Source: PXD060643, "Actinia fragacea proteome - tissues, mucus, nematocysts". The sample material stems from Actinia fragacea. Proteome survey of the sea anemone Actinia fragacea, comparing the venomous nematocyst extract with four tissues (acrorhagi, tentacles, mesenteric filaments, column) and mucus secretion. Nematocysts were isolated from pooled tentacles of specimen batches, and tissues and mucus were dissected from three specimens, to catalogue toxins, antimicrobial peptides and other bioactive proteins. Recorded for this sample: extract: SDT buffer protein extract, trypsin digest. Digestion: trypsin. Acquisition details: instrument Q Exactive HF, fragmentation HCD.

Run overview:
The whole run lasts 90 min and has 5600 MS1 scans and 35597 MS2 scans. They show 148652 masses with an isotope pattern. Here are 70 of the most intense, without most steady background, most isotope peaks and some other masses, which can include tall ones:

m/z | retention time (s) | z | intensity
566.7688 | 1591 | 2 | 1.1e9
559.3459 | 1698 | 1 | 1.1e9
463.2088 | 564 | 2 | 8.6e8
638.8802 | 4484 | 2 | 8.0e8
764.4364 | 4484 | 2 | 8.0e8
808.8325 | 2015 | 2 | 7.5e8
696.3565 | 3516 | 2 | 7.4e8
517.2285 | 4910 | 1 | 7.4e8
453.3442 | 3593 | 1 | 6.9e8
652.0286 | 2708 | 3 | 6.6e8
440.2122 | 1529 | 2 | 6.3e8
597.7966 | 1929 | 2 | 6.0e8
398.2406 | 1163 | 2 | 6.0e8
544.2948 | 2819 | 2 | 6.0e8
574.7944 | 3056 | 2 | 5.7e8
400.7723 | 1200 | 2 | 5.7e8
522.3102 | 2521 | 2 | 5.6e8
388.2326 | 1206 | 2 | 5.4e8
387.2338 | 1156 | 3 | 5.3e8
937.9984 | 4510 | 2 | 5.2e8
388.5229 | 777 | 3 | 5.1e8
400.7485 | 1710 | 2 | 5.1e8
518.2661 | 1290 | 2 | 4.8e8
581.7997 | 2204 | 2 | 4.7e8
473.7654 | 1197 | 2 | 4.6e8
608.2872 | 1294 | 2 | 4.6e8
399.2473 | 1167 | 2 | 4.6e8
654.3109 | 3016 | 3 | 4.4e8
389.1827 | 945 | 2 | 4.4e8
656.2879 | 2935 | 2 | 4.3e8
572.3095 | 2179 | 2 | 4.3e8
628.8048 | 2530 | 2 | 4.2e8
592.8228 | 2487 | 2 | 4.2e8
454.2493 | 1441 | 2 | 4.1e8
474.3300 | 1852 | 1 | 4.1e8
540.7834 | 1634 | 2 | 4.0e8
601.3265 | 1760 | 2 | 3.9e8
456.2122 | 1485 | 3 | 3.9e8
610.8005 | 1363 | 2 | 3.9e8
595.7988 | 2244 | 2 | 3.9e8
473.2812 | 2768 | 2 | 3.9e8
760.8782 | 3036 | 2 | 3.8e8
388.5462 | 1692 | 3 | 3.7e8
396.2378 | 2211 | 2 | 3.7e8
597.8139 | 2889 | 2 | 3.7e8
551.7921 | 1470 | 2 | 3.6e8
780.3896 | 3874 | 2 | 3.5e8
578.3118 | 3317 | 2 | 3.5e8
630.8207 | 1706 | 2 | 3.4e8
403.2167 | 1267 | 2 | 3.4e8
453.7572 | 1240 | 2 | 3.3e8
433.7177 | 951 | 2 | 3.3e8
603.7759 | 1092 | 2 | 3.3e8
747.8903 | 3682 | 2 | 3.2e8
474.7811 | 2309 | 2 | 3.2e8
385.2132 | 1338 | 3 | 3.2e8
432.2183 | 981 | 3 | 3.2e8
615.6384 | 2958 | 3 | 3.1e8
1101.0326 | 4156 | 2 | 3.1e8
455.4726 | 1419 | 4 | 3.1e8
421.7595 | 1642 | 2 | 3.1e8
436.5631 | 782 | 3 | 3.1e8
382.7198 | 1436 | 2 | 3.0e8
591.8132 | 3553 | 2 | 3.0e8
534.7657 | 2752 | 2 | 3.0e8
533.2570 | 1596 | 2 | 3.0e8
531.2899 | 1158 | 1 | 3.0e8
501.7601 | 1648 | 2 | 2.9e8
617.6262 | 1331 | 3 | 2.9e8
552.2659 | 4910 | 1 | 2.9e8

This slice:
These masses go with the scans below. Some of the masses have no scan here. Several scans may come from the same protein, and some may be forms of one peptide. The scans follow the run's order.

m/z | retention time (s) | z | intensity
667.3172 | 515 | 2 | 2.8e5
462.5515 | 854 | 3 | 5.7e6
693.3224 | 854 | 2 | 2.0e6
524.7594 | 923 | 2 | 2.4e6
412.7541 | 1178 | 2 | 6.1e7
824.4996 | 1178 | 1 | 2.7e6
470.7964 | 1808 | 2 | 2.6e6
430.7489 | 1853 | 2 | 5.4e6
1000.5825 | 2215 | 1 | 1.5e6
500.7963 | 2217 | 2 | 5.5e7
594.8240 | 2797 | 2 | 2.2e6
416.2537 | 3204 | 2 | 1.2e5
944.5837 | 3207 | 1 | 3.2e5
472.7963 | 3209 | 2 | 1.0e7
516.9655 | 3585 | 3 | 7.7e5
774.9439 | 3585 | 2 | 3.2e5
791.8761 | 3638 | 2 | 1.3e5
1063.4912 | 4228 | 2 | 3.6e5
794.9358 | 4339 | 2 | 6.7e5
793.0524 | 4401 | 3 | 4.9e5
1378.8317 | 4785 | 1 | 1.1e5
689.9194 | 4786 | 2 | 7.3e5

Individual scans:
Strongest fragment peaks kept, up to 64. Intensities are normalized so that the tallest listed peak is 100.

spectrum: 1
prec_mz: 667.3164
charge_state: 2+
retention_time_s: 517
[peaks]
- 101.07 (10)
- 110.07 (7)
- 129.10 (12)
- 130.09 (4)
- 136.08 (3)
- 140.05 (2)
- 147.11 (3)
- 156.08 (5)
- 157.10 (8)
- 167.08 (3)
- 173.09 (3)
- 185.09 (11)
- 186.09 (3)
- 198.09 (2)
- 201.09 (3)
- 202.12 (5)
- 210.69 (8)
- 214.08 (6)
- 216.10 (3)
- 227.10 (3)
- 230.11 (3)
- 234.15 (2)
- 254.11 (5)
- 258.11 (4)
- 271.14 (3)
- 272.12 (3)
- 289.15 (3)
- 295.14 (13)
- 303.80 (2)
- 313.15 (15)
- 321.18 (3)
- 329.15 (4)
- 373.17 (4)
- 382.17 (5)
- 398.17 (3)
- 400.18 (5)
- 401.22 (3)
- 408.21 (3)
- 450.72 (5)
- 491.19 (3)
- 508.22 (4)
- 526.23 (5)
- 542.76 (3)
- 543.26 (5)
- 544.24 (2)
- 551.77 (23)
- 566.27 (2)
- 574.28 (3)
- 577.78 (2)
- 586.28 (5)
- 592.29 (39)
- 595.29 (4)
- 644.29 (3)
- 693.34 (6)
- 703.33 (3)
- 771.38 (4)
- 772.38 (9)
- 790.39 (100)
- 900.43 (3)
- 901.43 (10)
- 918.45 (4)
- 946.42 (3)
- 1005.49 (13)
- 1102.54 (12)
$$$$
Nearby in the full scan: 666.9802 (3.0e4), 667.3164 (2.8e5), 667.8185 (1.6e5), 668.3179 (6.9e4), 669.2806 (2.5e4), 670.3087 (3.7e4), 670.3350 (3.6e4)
Likeliest peptide: GSSPSQPTPSSSSK (0.99)
Labelled peaks: 101.07 = Q immonium; 129.10 = y1-H2O+; 130.09 = y1-NH3+; 147.11 = y1+; 157.10 = internal SP-CO; 167.08 = internal SP-H2O; 185.09 = internal SP; 198.09 = internal SQ-H2O; 214.08 = b3-H2O+; 216.10 = internal SQ; 234.15 = y2+; 254.11 = internal SSP-H2O; 272.12 = internal SSP; 295.14 = internal PSQ-H2O; 313.15 = internal PSQ; 321.18 = y3+; 329.15 = b4+; 373.17 = internal TPSS; 398.17 = b5-H2O+; 400.18 = internal SPSQ; 408.21 = y4+; 450.72 = y9-H2O++; 526.23 = b6-H2O+; 542.76 = y11-H2O++; 543.26 = y11-NH3++; 544.24 = b6+; 551.77 = y11++; 574.28 = y6-H2O+; 586.28 = y12-H2O++; 592.29 = y6+; 595.29 = y12++; 693.34 = y7+; 772.38 = y8-H2O+; 790.39 = y8+; 900.43 = y9-H2O+; 901.43 = y9-NH3+; 918.45 = y9+; 1005.49 = y10+; 1102.54 = y11+

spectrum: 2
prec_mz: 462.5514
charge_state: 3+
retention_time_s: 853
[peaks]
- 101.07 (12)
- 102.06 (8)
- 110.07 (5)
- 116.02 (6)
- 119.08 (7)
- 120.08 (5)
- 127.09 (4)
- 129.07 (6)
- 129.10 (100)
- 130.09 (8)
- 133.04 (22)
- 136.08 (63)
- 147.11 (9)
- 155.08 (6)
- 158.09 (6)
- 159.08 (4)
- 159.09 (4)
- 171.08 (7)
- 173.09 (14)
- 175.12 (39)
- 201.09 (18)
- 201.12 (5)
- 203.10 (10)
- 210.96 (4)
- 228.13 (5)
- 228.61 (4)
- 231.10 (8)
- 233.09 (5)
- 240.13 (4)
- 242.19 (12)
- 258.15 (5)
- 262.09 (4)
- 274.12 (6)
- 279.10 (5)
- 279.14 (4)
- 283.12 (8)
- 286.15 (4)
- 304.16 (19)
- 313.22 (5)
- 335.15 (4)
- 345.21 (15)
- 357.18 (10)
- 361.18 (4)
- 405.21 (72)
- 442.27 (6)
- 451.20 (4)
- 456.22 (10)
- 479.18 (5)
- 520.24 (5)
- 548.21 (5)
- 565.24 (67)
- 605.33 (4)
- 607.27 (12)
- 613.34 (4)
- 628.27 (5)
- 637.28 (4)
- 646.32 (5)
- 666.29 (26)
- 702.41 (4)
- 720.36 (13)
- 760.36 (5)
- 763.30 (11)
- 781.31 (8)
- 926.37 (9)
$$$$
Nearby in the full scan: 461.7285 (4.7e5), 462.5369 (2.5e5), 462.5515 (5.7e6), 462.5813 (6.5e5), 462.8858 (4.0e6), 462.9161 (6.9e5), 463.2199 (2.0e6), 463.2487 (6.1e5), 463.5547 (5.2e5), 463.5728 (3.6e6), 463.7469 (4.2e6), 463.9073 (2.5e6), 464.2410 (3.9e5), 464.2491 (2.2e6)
Likeliest peptide: LKAEYDTC(+57.02)TER (0.98)
Labelled peaks: 102.06 = E immonium; 133.04 = C(cam) immonium; 136.08 = Y immonium; 158.09 = y1-NH3+; 173.09 = internal AE-CO; 175.12 = y1+; 201.09 = internal AE; 203.10 = internal TE-CO; 231.10 = internal TE; 242.19 = b2+; 262.09 = internal TC(+57.02); 274.12 = y4-H2O++; 279.10 = internal YD; 283.12 = y4++; 286.15 = y2-H2O+; 304.16 = y2+; 313.22 = b3+; 405.21 = y3+; 442.27 = b4+; 479.18 = internal AEYD; 548.21 = y4-NH3+; 565.24 = y4+; 605.33 = b5+; 628.27 = y10-NH3++; 666.29 = y5+; 720.36 = b6+; 763.30 = y6-H2O+; 781.31 = y6+; 926.37 = y7-H2O+

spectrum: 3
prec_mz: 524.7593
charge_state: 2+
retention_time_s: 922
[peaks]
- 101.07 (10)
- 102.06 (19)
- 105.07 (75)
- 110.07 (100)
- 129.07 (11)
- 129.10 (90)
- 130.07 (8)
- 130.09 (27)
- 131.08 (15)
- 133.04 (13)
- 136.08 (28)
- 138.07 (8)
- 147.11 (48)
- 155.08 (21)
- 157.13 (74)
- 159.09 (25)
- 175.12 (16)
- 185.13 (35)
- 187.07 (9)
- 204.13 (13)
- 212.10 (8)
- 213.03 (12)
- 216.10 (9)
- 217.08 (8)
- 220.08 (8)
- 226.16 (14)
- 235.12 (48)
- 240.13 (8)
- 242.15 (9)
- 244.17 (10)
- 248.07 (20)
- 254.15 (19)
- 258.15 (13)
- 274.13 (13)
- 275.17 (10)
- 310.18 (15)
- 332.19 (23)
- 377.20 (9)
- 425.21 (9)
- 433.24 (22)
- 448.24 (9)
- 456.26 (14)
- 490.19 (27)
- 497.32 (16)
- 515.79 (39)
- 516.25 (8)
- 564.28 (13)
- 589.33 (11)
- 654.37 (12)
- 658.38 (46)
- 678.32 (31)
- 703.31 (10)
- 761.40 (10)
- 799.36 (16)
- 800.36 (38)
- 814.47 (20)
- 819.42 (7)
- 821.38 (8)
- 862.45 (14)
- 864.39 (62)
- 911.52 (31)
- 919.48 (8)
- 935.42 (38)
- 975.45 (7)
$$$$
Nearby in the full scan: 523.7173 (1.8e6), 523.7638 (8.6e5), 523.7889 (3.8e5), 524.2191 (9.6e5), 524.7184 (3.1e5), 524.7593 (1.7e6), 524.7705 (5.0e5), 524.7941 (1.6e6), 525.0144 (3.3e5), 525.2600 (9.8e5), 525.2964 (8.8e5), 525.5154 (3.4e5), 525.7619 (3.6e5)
Likeliest peptide: LAGENMTGAGK (0.99)
Labelled peaks: 102.06 = E immonium; 129.10 = y1-H2O+; 130.09 = y1-NH3+; 147.11 = y1+; 157.13 = a2+; 185.13 = b2+; 204.13 = y2+; 242.15 = b3+; 258.15 = y3-NH3+; 274.13 = y6-NH3++; 275.17 = y3+; 332.19 = y4+; 433.24 = y5+; 516.25 = prec-NH3++; 564.28 = y6+; 678.32 = y7+; 864.39 = y9+; 935.42 = y10+

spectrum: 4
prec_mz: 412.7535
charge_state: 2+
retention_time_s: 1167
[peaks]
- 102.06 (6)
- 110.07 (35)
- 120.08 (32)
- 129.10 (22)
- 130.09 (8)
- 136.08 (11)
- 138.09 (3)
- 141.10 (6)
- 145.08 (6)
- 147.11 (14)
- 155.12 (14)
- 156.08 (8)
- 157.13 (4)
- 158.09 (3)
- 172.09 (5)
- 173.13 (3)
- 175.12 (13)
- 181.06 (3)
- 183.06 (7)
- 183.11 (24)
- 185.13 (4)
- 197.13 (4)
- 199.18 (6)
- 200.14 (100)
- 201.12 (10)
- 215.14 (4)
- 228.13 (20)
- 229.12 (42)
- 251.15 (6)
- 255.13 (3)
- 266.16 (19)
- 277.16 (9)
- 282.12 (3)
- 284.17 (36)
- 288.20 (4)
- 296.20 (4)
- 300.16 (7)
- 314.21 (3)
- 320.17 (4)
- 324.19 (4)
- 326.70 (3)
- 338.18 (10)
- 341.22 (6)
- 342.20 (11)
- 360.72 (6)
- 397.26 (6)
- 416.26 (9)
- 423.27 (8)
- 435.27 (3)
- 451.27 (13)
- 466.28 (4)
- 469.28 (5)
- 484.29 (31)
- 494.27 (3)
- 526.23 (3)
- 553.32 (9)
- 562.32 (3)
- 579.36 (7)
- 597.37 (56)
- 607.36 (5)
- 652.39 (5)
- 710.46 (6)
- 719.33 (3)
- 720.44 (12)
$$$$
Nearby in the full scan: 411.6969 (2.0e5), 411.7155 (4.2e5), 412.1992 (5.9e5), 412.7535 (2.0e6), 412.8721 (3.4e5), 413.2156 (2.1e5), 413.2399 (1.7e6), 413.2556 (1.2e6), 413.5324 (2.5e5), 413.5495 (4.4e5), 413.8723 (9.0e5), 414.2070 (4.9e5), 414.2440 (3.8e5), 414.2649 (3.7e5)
Likeliest peptide: NLLSIHK (0.98)
Labelled peaks: 110.07 = H immonium; 129.10 = y1-H2O+; 130.09 = y1-NH3+; 147.11 = y1+; 173.13 = internal LS-CO; 183.11 = internal LS-H2O; 200.14 = a2+; 201.12 = internal LS; 228.13 = b2+; 251.15 = internal IH; 266.16 = y2-H2O+; 284.17 = y2+; 296.20 = internal LLS-H2O; 314.21 = internal LLS; 320.17 = internal SIH-H2O; 324.19 = b3-NH3+; 338.18 = internal SIH; 341.22 = b3+; 397.26 = y3+; 451.27 = internal LSIH; 466.28 = y4-H2O+; 484.29 = y4+; 579.36 = y5-H2O+; 597.37 = y5+; 710.46 = y6+

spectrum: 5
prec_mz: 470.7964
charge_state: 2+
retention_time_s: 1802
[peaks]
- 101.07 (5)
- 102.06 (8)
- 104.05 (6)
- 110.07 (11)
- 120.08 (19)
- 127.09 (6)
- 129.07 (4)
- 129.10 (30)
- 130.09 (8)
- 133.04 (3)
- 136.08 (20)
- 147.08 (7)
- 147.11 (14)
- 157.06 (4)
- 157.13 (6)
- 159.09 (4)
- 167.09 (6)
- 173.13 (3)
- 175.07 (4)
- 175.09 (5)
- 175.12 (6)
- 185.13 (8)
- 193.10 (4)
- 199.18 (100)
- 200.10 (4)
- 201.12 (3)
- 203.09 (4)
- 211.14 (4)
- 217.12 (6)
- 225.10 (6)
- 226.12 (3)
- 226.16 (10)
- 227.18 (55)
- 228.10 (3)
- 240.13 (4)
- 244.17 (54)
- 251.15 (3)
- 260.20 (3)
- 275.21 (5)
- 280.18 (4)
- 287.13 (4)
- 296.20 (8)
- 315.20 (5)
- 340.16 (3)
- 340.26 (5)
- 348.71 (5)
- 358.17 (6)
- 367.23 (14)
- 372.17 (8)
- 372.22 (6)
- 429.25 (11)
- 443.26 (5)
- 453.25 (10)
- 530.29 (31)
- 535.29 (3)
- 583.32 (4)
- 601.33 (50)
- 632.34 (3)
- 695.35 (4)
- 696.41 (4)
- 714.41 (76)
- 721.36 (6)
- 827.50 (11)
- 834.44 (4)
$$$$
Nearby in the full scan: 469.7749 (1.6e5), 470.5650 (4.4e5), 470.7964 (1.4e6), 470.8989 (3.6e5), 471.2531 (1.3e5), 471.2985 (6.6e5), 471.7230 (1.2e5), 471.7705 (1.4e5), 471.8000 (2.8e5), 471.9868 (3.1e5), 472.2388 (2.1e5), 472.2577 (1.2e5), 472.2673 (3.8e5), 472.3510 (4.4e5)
Likeliest peptide: LLLATGGAPK (0.99)
Labelled peaks: 101.07 = internal GA-CO; 129.07 = internal GA; 129.10 = y1-H2O+; 130.09 = y1-NH3+; 147.11 = y1+; 157.13 = internal LA-CO; 185.13 = internal LA; 199.18 = a2+; 226.12 = internal GAP; 226.16 = y2-H2O+; 227.18 = b2+; 244.17 = y2+; 287.13 = internal ATGG; 315.20 = y3+; 340.26 = b3+; 348.71 = y8-H2O++; 372.22 = y4+; 429.25 = y5+; 530.29 = y6+; 583.32 = y7-H2O+; 601.33 = y7+; 696.41 = y8-H2O+; 714.41 = y8+; 827.50 = y9+

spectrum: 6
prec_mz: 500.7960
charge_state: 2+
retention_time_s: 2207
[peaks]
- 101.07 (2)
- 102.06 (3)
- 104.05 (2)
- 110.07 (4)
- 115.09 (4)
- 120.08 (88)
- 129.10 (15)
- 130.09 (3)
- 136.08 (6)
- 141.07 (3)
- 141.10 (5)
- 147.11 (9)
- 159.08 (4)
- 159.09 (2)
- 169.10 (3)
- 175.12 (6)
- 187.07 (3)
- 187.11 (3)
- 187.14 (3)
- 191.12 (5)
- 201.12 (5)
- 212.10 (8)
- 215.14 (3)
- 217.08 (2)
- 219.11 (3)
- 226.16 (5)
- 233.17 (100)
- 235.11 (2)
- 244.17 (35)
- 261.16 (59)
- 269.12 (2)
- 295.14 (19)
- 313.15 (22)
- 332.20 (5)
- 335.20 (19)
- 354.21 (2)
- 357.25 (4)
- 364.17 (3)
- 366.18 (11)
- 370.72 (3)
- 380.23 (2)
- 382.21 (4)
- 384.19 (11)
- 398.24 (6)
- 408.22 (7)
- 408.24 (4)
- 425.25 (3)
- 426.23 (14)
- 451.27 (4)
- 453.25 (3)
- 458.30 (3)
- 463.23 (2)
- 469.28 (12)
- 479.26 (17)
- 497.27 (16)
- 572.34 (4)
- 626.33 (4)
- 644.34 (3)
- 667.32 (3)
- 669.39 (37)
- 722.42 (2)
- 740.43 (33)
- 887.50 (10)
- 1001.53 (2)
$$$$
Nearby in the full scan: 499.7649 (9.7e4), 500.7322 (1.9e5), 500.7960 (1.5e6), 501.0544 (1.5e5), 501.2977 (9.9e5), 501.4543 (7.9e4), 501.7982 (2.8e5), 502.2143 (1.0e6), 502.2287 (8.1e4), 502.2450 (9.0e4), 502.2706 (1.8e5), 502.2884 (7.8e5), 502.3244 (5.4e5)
Likeliest peptide: LFAPNTIPK (0.99)
Labelled peaks: 120.08 = F immonium; 129.10 = y1-H2O+; 130.09 = y1-NH3+; 141.10 = internal AP-CO; 147.11 = y1+; 169.10 = internal AP; 187.14 = internal TI-CO; 191.12 = internal FA-CO; 212.10 = internal PN; 215.14 = internal TI; 219.11 = internal FA; 226.16 = y2-H2O+; 233.17 = a2+; 244.17 = y2+; 261.16 = b2+; 295.14 = internal PNT-H2O; 313.15 = internal PNT; 332.20 = b3+; 335.20 = y6++; 357.25 = y3+; 370.72 = y7++; 384.19 = internal APNT; 426.23 = internal PNTI; 458.30 = y4+; 572.34 = y5+; 626.33 = b6-H2O+; 644.34 = b6+; 669.39 = y6+; 722.42 = y7-H2O+; 740.43 = y7+; 887.50 = y8+

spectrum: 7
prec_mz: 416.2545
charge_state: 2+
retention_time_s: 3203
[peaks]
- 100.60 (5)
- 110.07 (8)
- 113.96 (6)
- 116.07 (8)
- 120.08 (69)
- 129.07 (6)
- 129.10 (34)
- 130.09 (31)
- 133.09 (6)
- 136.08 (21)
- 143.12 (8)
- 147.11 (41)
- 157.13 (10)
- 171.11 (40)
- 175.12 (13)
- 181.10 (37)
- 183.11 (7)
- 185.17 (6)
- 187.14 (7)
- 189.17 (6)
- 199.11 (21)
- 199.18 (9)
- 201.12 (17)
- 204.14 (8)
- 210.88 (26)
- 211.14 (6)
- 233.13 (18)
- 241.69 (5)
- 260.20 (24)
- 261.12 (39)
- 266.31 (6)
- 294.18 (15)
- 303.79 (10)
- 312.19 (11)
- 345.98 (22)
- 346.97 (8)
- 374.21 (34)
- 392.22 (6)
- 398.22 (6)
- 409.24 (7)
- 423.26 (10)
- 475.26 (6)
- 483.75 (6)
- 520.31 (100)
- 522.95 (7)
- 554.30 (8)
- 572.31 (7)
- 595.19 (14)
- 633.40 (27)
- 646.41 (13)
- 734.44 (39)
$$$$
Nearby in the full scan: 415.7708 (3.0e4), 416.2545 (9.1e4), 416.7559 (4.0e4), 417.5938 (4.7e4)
Likeliest peptide: PTLPYLK (0.99)
Labelled peaks: 129.10 = y1-H2O+; 130.09 = y1-NH3+; 136.08 = Y immonium; 147.11 = y1+; 171.11 = a2+; 181.10 = b2-H2O+; 199.11 = b2+; 211.14 = internal LP; 233.13 = internal PY-CO; 260.20 = y2+; 261.12 = internal PY; 294.18 = b3-H2O+; 312.19 = b3+; 374.21 = internal LPY; 409.24 = b4+; 423.26 = y3+; 475.26 = internal TLPY; 520.31 = y4+; 554.30 = b5-H2O+; 572.31 = b5+; 633.40 = y5+; 734.44 = y6+

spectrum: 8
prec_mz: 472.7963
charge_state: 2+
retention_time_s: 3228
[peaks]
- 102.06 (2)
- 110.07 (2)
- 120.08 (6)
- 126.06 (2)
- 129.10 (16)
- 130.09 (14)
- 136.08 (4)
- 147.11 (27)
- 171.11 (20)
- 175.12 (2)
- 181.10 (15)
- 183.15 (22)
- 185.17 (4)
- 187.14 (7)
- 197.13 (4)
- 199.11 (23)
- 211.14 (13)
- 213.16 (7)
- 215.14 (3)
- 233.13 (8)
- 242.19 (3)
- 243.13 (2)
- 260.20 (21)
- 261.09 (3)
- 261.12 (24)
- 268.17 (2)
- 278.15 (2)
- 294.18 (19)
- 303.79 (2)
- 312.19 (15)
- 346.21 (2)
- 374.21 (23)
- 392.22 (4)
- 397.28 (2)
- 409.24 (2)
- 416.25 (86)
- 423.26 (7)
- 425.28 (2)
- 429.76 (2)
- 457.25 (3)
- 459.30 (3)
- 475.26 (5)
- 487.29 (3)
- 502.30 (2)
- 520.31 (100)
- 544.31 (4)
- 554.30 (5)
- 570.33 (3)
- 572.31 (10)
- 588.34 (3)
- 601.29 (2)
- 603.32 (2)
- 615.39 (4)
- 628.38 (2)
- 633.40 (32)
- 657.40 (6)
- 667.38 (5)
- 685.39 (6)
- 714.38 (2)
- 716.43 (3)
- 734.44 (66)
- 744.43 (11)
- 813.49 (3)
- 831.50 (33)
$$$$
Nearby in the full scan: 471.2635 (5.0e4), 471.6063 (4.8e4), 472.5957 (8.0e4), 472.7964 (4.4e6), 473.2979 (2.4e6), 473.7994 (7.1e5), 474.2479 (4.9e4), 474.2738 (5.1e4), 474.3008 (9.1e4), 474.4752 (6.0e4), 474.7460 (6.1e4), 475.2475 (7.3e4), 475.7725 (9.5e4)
Against scan 7, the neutral mass is about 113.08 Da heavier. Recurring here: scan 7's y1+, y2+, y3+, y4+, y5+ and y6+. Moved by the same mass: scan 7's b2+ to 312.19 (b3+ here), b3+ to 425.28 (b4+ here), b5+ to 685.39 (b6+ here).
Likeliest peptide: LPTLPYLK (0.99)
Labelled peaks: 129.10 = y1-H2O+; 130.09 = y1-NH3+; 136.08 = Y immonium; 147.11 = y1+; 171.11 = internal PT-CO; 181.10 = internal PT-H2O; 183.15 = a2+; 187.14 = internal TL-CO; 197.13 = internal TL-H2O; 199.11 = internal PT; 211.14 = b2+; 215.14 = internal TL; 233.13 = internal PY-CO; 242.19 = y2-H2O+; 260.20 = y2+; 261.12 = internal PY; 294.18 = b3-H2O+; 312.19 = b3+; 374.21 = internal LPY; 397.28 = a4+; 409.24 = internal PTLP; 416.25 = y7++; 423.26 = y3+; 425.28 = b4+; 475.26 = internal TLPY; 487.29 = internal LPYL; 502.30 = y4-H2O+; 520.31 = y4+; 572.31 = internal PTLPY; 633.40 = y5+; 657.40 = a6+; 667.38 = b6-H2O+; 685.39 = b6+; 716.43 = y6-H2O+; 734.44 = y6+; 813.49 = y7-H2O+; 831.50 = y7+

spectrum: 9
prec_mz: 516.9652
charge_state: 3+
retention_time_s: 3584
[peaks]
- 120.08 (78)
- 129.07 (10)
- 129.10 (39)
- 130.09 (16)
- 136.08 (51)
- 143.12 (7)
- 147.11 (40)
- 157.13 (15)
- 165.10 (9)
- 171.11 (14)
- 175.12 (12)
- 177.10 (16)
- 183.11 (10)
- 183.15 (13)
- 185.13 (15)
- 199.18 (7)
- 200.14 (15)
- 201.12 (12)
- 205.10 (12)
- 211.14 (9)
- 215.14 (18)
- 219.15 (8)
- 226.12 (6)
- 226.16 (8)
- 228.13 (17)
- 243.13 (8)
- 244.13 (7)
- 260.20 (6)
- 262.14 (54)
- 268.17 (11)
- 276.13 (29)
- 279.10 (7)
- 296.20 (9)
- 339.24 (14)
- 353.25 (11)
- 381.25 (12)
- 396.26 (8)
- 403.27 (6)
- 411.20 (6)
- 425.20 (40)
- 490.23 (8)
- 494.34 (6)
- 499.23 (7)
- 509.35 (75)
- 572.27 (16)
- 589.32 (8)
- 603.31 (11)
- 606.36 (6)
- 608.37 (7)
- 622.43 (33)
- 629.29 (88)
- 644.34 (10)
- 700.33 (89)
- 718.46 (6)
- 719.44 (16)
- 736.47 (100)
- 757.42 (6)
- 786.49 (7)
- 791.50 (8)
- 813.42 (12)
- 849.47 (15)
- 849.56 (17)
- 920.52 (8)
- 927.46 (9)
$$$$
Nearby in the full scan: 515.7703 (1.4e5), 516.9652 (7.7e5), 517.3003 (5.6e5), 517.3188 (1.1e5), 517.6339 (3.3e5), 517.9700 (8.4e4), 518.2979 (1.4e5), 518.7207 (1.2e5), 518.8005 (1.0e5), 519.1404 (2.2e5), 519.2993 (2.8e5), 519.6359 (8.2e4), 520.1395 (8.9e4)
Likeliest peptide: KPIGILNIAGFYDK (0.99)
Labelled peaks: 120.08 = F immonium; 129.07 = internal AG; 129.10 = y1-H2O+; 130.09 = y1-NH3+; 136.08 = Y immonium; 143.12 = internal IG-CO; 147.11 = y1+; 157.13 = internal IA-CO; 171.11 = internal IG; 177.10 = internal GF-CO; 183.15 = internal PI-CO; 185.13 = internal IA; 200.14 = internal LN-CO; 205.10 = internal GF; 211.14 = internal PI; 226.16 = b2+; 228.13 = internal LN; 244.13 = y2-H2O+; 262.14 = y2+; 268.17 = internal PIG; 276.13 = internal AGF; 279.10 = internal YD; 339.24 = b3+; 381.25 = internal PIGI; 396.26 = b4+; 425.20 = y3+; 494.34 = internal PIGIL; 509.35 = b5+; 572.27 = y4+; 608.37 = internal PIGILN; 622.43 = b6+; 629.29 = y5+; 700.33 = y6+; 718.46 = b7-H2O+; 719.44 = b7-NH3+; 736.47 = b7+; 813.42 = y7+; 849.56 = b8+; 927.46 = y8+

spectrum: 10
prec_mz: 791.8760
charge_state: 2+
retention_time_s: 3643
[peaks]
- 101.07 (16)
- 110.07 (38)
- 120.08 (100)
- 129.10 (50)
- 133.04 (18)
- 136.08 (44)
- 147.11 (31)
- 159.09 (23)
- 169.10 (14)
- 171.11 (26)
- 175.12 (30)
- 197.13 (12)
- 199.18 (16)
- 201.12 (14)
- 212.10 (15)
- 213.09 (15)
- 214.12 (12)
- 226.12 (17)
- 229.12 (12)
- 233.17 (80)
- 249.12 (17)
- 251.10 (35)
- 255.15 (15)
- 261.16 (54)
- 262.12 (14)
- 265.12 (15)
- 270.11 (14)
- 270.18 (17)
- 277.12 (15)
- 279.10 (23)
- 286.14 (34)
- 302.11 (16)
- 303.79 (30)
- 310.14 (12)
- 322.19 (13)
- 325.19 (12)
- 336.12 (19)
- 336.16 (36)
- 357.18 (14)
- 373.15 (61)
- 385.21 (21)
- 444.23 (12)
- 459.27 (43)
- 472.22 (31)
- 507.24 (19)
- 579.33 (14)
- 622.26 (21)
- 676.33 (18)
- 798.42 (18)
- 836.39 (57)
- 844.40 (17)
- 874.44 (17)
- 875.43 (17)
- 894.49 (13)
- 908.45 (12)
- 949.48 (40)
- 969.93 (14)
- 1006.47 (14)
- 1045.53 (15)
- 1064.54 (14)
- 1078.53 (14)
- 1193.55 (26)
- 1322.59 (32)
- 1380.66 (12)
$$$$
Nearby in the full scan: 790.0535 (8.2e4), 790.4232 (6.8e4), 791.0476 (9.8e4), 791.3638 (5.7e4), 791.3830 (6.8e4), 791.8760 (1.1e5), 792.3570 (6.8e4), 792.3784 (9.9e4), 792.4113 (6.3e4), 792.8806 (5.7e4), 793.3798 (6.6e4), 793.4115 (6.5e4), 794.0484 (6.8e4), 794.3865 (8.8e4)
Likeliest peptide: LFEDEITLDNMSR (0.99)
Labelled peaks: 120.08 = F immonium; 175.12 = y1+; 233.17 = a2+; 261.16 = b2+; 507.24 = y4+; 622.26 = y5+; 836.39 = y7+; 949.48 = y8+; 1078.53 = y9+; 1193.55 = y10+; 1322.59 = y11+

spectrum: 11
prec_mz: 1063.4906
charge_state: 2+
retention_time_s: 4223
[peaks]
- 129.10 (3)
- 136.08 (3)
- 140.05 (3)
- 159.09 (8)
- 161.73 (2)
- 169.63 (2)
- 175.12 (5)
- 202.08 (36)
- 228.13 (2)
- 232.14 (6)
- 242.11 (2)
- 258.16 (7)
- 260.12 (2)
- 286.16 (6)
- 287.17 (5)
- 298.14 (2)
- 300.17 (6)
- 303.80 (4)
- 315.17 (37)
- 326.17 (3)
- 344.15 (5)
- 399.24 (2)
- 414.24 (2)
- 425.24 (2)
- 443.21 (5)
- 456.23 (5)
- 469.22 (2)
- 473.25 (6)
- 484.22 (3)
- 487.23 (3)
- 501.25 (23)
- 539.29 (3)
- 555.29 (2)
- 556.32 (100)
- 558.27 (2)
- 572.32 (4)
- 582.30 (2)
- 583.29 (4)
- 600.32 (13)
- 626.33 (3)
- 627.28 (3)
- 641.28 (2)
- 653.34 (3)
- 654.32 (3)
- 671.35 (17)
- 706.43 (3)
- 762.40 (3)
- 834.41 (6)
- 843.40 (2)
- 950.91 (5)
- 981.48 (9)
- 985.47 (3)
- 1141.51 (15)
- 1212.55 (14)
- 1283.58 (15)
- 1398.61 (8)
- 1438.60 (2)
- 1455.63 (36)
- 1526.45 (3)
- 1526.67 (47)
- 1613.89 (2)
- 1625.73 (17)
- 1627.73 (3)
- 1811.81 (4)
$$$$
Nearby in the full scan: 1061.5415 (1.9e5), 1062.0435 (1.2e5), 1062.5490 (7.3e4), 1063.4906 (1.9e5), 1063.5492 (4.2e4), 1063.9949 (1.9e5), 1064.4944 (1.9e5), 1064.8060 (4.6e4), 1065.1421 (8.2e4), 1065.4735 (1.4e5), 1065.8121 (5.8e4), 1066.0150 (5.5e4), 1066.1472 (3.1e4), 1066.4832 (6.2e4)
Likeliest peptide: SNIWVAGDAAC(+57.02)FYDPNLGR (0.99)
Labelled peaks: 136.08 = Y immonium; 159.09 = W immonium; 175.12 = y1+; 202.08 = b2+; 228.13 = internal NI; 232.14 = y2+; 258.16 = internal WV-CO; 286.16 = internal WV; 287.17 = a3+; 298.14 = b3-NH3+; 300.17 = internal IW; 315.17 = b3+; 399.24 = internal IWV; 473.25 = a4+; 484.22 = b4-NH3+; 501.25 = b4+; 539.29 = y5-NH3+; 556.32 = y5+; 572.32 = a5+; 582.30 = b5-H2O+; 583.29 = b5-NH3+; 600.32 = b5+; 653.34 = b6-H2O+; 654.32 = b6-NH3+; 671.35 = b6+; 834.41 = y7+; 843.40 = b8+; 981.48 = y8+; 985.47 = b10+; 1141.51 = y9+; 1212.55 = y10+; 1283.58 = y11+; 1398.61 = y12+; 1438.60 = b13-NH3+; 1455.63 = b13+; 1526.67 = y14+; 1625.73 = y15+; 1811.81 = y16+

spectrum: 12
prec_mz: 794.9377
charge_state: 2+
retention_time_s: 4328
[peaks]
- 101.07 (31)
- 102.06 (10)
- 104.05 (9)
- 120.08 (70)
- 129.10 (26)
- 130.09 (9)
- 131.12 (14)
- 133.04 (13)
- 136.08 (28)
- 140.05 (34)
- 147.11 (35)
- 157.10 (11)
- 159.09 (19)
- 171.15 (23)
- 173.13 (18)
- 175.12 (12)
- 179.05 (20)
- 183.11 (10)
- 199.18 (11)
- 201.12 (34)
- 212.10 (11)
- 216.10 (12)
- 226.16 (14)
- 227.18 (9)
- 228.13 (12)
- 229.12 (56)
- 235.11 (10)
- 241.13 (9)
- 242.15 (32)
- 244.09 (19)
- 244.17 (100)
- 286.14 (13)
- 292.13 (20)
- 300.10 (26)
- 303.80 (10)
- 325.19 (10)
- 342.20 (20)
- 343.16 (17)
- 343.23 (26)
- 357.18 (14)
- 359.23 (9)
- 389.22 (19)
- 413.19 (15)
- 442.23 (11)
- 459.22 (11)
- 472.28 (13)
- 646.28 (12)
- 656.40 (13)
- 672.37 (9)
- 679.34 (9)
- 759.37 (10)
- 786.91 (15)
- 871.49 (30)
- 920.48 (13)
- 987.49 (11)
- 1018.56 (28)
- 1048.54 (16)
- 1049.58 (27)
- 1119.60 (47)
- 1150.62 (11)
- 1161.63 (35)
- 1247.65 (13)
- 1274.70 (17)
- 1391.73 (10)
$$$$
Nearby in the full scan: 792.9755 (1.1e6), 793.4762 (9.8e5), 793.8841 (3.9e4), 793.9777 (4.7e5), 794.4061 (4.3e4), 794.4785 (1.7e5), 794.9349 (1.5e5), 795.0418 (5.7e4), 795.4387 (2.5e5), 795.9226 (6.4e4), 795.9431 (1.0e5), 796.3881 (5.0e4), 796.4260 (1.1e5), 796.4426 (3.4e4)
Likeliest peptide: IDLQTFSQALEVPK (0.99)
Labelled peaks: 101.07 = Q immonium; 102.06 = E immonium; 120.08 = F immonium; 129.10 = y1-H2O+; 130.09 = y1-NH3+; 147.11 = y1+; 201.12 = a2+; 216.10 = internal SQ; 226.16 = y2-H2O+; 229.12 = b2+; 235.11 = internal FS; 242.15 = internal LQ; 244.17 = y2+; 342.20 = b3+; 343.23 = y3+; 357.18 = internal DLQ; 442.23 = internal QALE; 472.28 = y4+; 656.40 = y6+; 871.49 = y8+; 987.49 = b9-NH3+; 1018.56 = y9+; 1119.60 = y10+

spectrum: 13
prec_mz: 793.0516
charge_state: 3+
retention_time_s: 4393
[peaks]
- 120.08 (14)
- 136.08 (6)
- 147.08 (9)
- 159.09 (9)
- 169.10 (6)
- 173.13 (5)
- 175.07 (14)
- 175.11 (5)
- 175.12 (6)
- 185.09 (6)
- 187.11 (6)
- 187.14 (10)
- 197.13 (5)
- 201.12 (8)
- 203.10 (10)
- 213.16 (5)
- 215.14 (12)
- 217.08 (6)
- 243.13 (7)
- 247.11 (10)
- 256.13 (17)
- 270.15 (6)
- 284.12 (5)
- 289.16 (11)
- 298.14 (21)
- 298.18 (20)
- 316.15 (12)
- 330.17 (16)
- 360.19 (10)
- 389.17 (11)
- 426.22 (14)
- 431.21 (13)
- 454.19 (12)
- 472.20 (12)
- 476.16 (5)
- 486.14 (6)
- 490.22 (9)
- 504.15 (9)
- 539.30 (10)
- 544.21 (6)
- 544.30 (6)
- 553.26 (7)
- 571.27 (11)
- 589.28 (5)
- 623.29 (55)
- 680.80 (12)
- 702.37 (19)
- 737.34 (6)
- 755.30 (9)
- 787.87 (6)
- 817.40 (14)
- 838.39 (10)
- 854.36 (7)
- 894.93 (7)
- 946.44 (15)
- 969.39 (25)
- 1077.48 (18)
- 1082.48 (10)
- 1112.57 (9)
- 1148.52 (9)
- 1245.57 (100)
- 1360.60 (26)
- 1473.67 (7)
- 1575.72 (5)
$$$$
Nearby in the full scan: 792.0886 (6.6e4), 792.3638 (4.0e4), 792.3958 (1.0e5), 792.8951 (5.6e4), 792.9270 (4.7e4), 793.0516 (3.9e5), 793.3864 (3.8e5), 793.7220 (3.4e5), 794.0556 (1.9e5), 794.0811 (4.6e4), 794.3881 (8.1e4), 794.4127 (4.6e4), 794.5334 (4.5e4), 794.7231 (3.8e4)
Likeliest peptide: SSVDTVITTLDPAMEDYLHNR (0.99)
Labelled peaks: 136.08 = Y immonium; 147.08 = a2+; 169.10 = internal PA; 173.13 = internal TV-CO; 175.07 = b2+; 175.11 = internal TT-CO; 175.12 = y1+; 185.09 = internal TT-H2O; 187.11 = internal SV; 187.14 = internal IT-CO; 197.13 = internal IT-H2O; 201.12 = internal TV; 203.10 = internal TT; 213.16 = internal VI; 215.14 = internal IT; 217.08 = internal DT; 256.13 = b3-H2O+; 284.12 = internal DPA; 289.16 = y2+; 298.14 = internal VDT-H2O; 316.15 = internal VDT; 330.17 = internal TLD; 389.17 = b4+; 426.22 = y3+; 431.21 = internal TTLD; 472.20 = b5-H2O+; 490.22 = b5+; 539.30 = y4+; 544.21 = internal PAMED; 571.27 = b6-H2O+; 589.28 = b6+; 623.29 = y10++; 680.80 = y11++; 702.37 = b7+; 737.34 = y12++; 787.87 = y13++; 817.40 = y6+; 838.39 = y14++; 894.93 = y15++; 946.44 = y7+; 1077.48 = y8+; 1148.52 = y9+; 1245.57 = y10+; 1360.60 = y11+; 1473.67 = y12+

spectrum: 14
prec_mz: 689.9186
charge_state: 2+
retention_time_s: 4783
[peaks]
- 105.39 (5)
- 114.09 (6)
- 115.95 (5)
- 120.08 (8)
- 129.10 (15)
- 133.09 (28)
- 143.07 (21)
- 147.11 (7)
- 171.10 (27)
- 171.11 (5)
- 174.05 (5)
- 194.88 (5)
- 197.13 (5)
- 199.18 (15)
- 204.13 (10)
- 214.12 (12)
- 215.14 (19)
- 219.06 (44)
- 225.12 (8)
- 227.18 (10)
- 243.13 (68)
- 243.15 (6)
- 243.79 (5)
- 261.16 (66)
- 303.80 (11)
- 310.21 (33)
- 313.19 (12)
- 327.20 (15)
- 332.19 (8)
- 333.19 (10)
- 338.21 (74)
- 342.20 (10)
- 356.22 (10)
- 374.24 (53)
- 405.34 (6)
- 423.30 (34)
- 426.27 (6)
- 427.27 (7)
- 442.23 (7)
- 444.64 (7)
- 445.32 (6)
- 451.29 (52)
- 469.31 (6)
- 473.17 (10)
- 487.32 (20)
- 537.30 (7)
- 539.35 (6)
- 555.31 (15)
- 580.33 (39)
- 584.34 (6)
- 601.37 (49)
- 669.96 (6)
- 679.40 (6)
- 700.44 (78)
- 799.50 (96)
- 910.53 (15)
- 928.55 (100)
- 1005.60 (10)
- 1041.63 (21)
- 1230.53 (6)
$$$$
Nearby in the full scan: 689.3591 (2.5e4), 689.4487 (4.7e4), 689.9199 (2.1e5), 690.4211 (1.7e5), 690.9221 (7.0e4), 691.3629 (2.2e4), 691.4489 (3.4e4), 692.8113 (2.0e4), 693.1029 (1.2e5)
Likeliest peptide: (-17.03)-QLIIEVVNLLGGK (0.99)
Labelled peaks: 129.10 = y1-H2O+; 147.11 = y1+; 171.11 = internal LG; 197.13 = a2+; 199.18 = internal LI-CO; 204.13 = y2+; 214.12 = internal VN; 215.14 = internal IE-CO; 225.12 = b2+; 227.18 = internal LI; 243.13 = internal IE; 243.15 = y3-H2O+; 261.16 = y3+; 310.21 = a3+; 313.19 = internal VVN; 327.20 = internal VNL; 338.21 = b3+; 342.20 = internal IEV; 356.22 = internal IIE; 374.24 = y4+; 423.30 = a4+; 426.27 = internal VVNL; 442.23 = internal EVVN; 451.29 = b4+; 487.32 = y5+; 580.33 = b5+; 584.34 = y6-NH3+; 601.37 = y6+; 679.40 = b6+; 700.44 = y7+; 799.50 = y8+; 910.53 = y9-H2O+; 928.55 = y9+; 1005.60 = b9+; 1041.63 = y10+

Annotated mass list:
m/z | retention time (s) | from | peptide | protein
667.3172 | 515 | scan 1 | GSSPSQPTPSSSSK | Protein PRRC1-like (A0A6P8HYT2)
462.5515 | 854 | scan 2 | LKAEYDTC(+57.02)TER | Cytochrome b-c1 complex subunit 6, mitochondrial-like (A0A6P8HS37)
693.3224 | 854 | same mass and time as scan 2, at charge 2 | LKAEYDTC(+57.02)TER | Cytochrome b-c1 complex subunit 6, mitochondrial-like (A0A6P8HS37)
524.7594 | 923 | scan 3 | LAGENMTGAGK | Apoptosis-inducing factor 1, mitochondrial-like (A0A6P8I7A9)
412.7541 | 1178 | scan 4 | NLLSIHK | Endothelin-converting enzyme 2-like (A0A6P8HWH2)
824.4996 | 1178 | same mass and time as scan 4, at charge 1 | NLLSIHK | Endothelin-converting enzyme 2-like (A0A6P8HWH2)
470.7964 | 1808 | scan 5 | LLLATGGAPK | Apoptosis-inducing factor 1, mitochondrial-like (A0A6P8I7A9)
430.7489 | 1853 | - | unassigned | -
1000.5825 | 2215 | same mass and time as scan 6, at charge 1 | LFAPNTIPK | Endothelin-converting enzyme 2-like (A0A6P8HWH2)
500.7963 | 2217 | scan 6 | LFAPNTIPK | Endothelin-converting enzyme 2-like (A0A6P8HWH2)
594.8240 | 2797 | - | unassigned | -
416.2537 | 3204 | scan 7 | PTLPYLK | Endothelin-converting enzyme 2-like (A0A6P8HWH2)
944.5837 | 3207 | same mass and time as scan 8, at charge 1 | LPTLPYLK | Endothelin-converting enzyme 2-like (A0A6P8HWH2)
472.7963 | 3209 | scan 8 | LPTLPYLK | Endothelin-converting enzyme 2-like (A0A6P8HWH2)
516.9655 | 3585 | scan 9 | KPIGILNIAGFYDK | Probable cytokinin riboside 5'-monophosphate phosphoribohydrolase LOGL1 (A0A6P8I429)
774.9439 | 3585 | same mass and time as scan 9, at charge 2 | KPIGILNIAGFYDK | Probable cytokinin riboside 5'-monophosphate phosphoribohydrolase LOGL1 (A0A6P8I429)
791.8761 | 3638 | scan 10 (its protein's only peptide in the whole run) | LFEDEITLDNMSR | Mitochondrial proton/calcium exchanger protein (A0A6P8I6N8) (rests on one peptide)
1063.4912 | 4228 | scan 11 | SNIWVAGDAAC(+57.02)FYDPNLGR | Apoptosis-inducing factor 1, mitochondrial-like (A0A6P8I7A9)
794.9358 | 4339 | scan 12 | IDLQTFSQALEVPK | Protein PRRC1-like (A0A6P8HYT2)
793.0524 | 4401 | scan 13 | SSVDTVITTLDPAMEDYLHNR | Protein PRRC1-like (A0A6P8HYT2)
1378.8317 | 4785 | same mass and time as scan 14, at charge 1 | (-17.03)-QLIIEVVNLLGGK | Endothelin-converting enzyme 2-like (A0A6P8HWH2)
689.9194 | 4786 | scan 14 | (-17.03)-QLIIEVVNLLGGK | Endothelin-converting enzyme 2-like (A0A6P8HWH2)

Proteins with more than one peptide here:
- Scans 1, 12 and 13: 3 peptides of Protein PRRC1-like (LOC116297465, A0A6P8HYT2, Actinia tenebrosa). These scans cover residues 73-86, 164-184 and 288-301 of its 382 residues.
- Scans 3, 5 and 11: 3 peptides of Apoptosis-inducing factor 1, mitochondrial-like (LOC116299883, A0A6P8I7A9, Actinia tenebrosa). These scans cover residues 272-281, 447-465 and 480-490 of its 634 residues.
- Scans 4, 6, 7, 8 and 14: 5 peptides of Endothelin-converting enzyme 2-like (LOC116293611, A0A6P8HWH2, Actinia tenebrosa). These scans cover residues 223-229, 278-290, 347-355 and 361-368 of its 530 residues.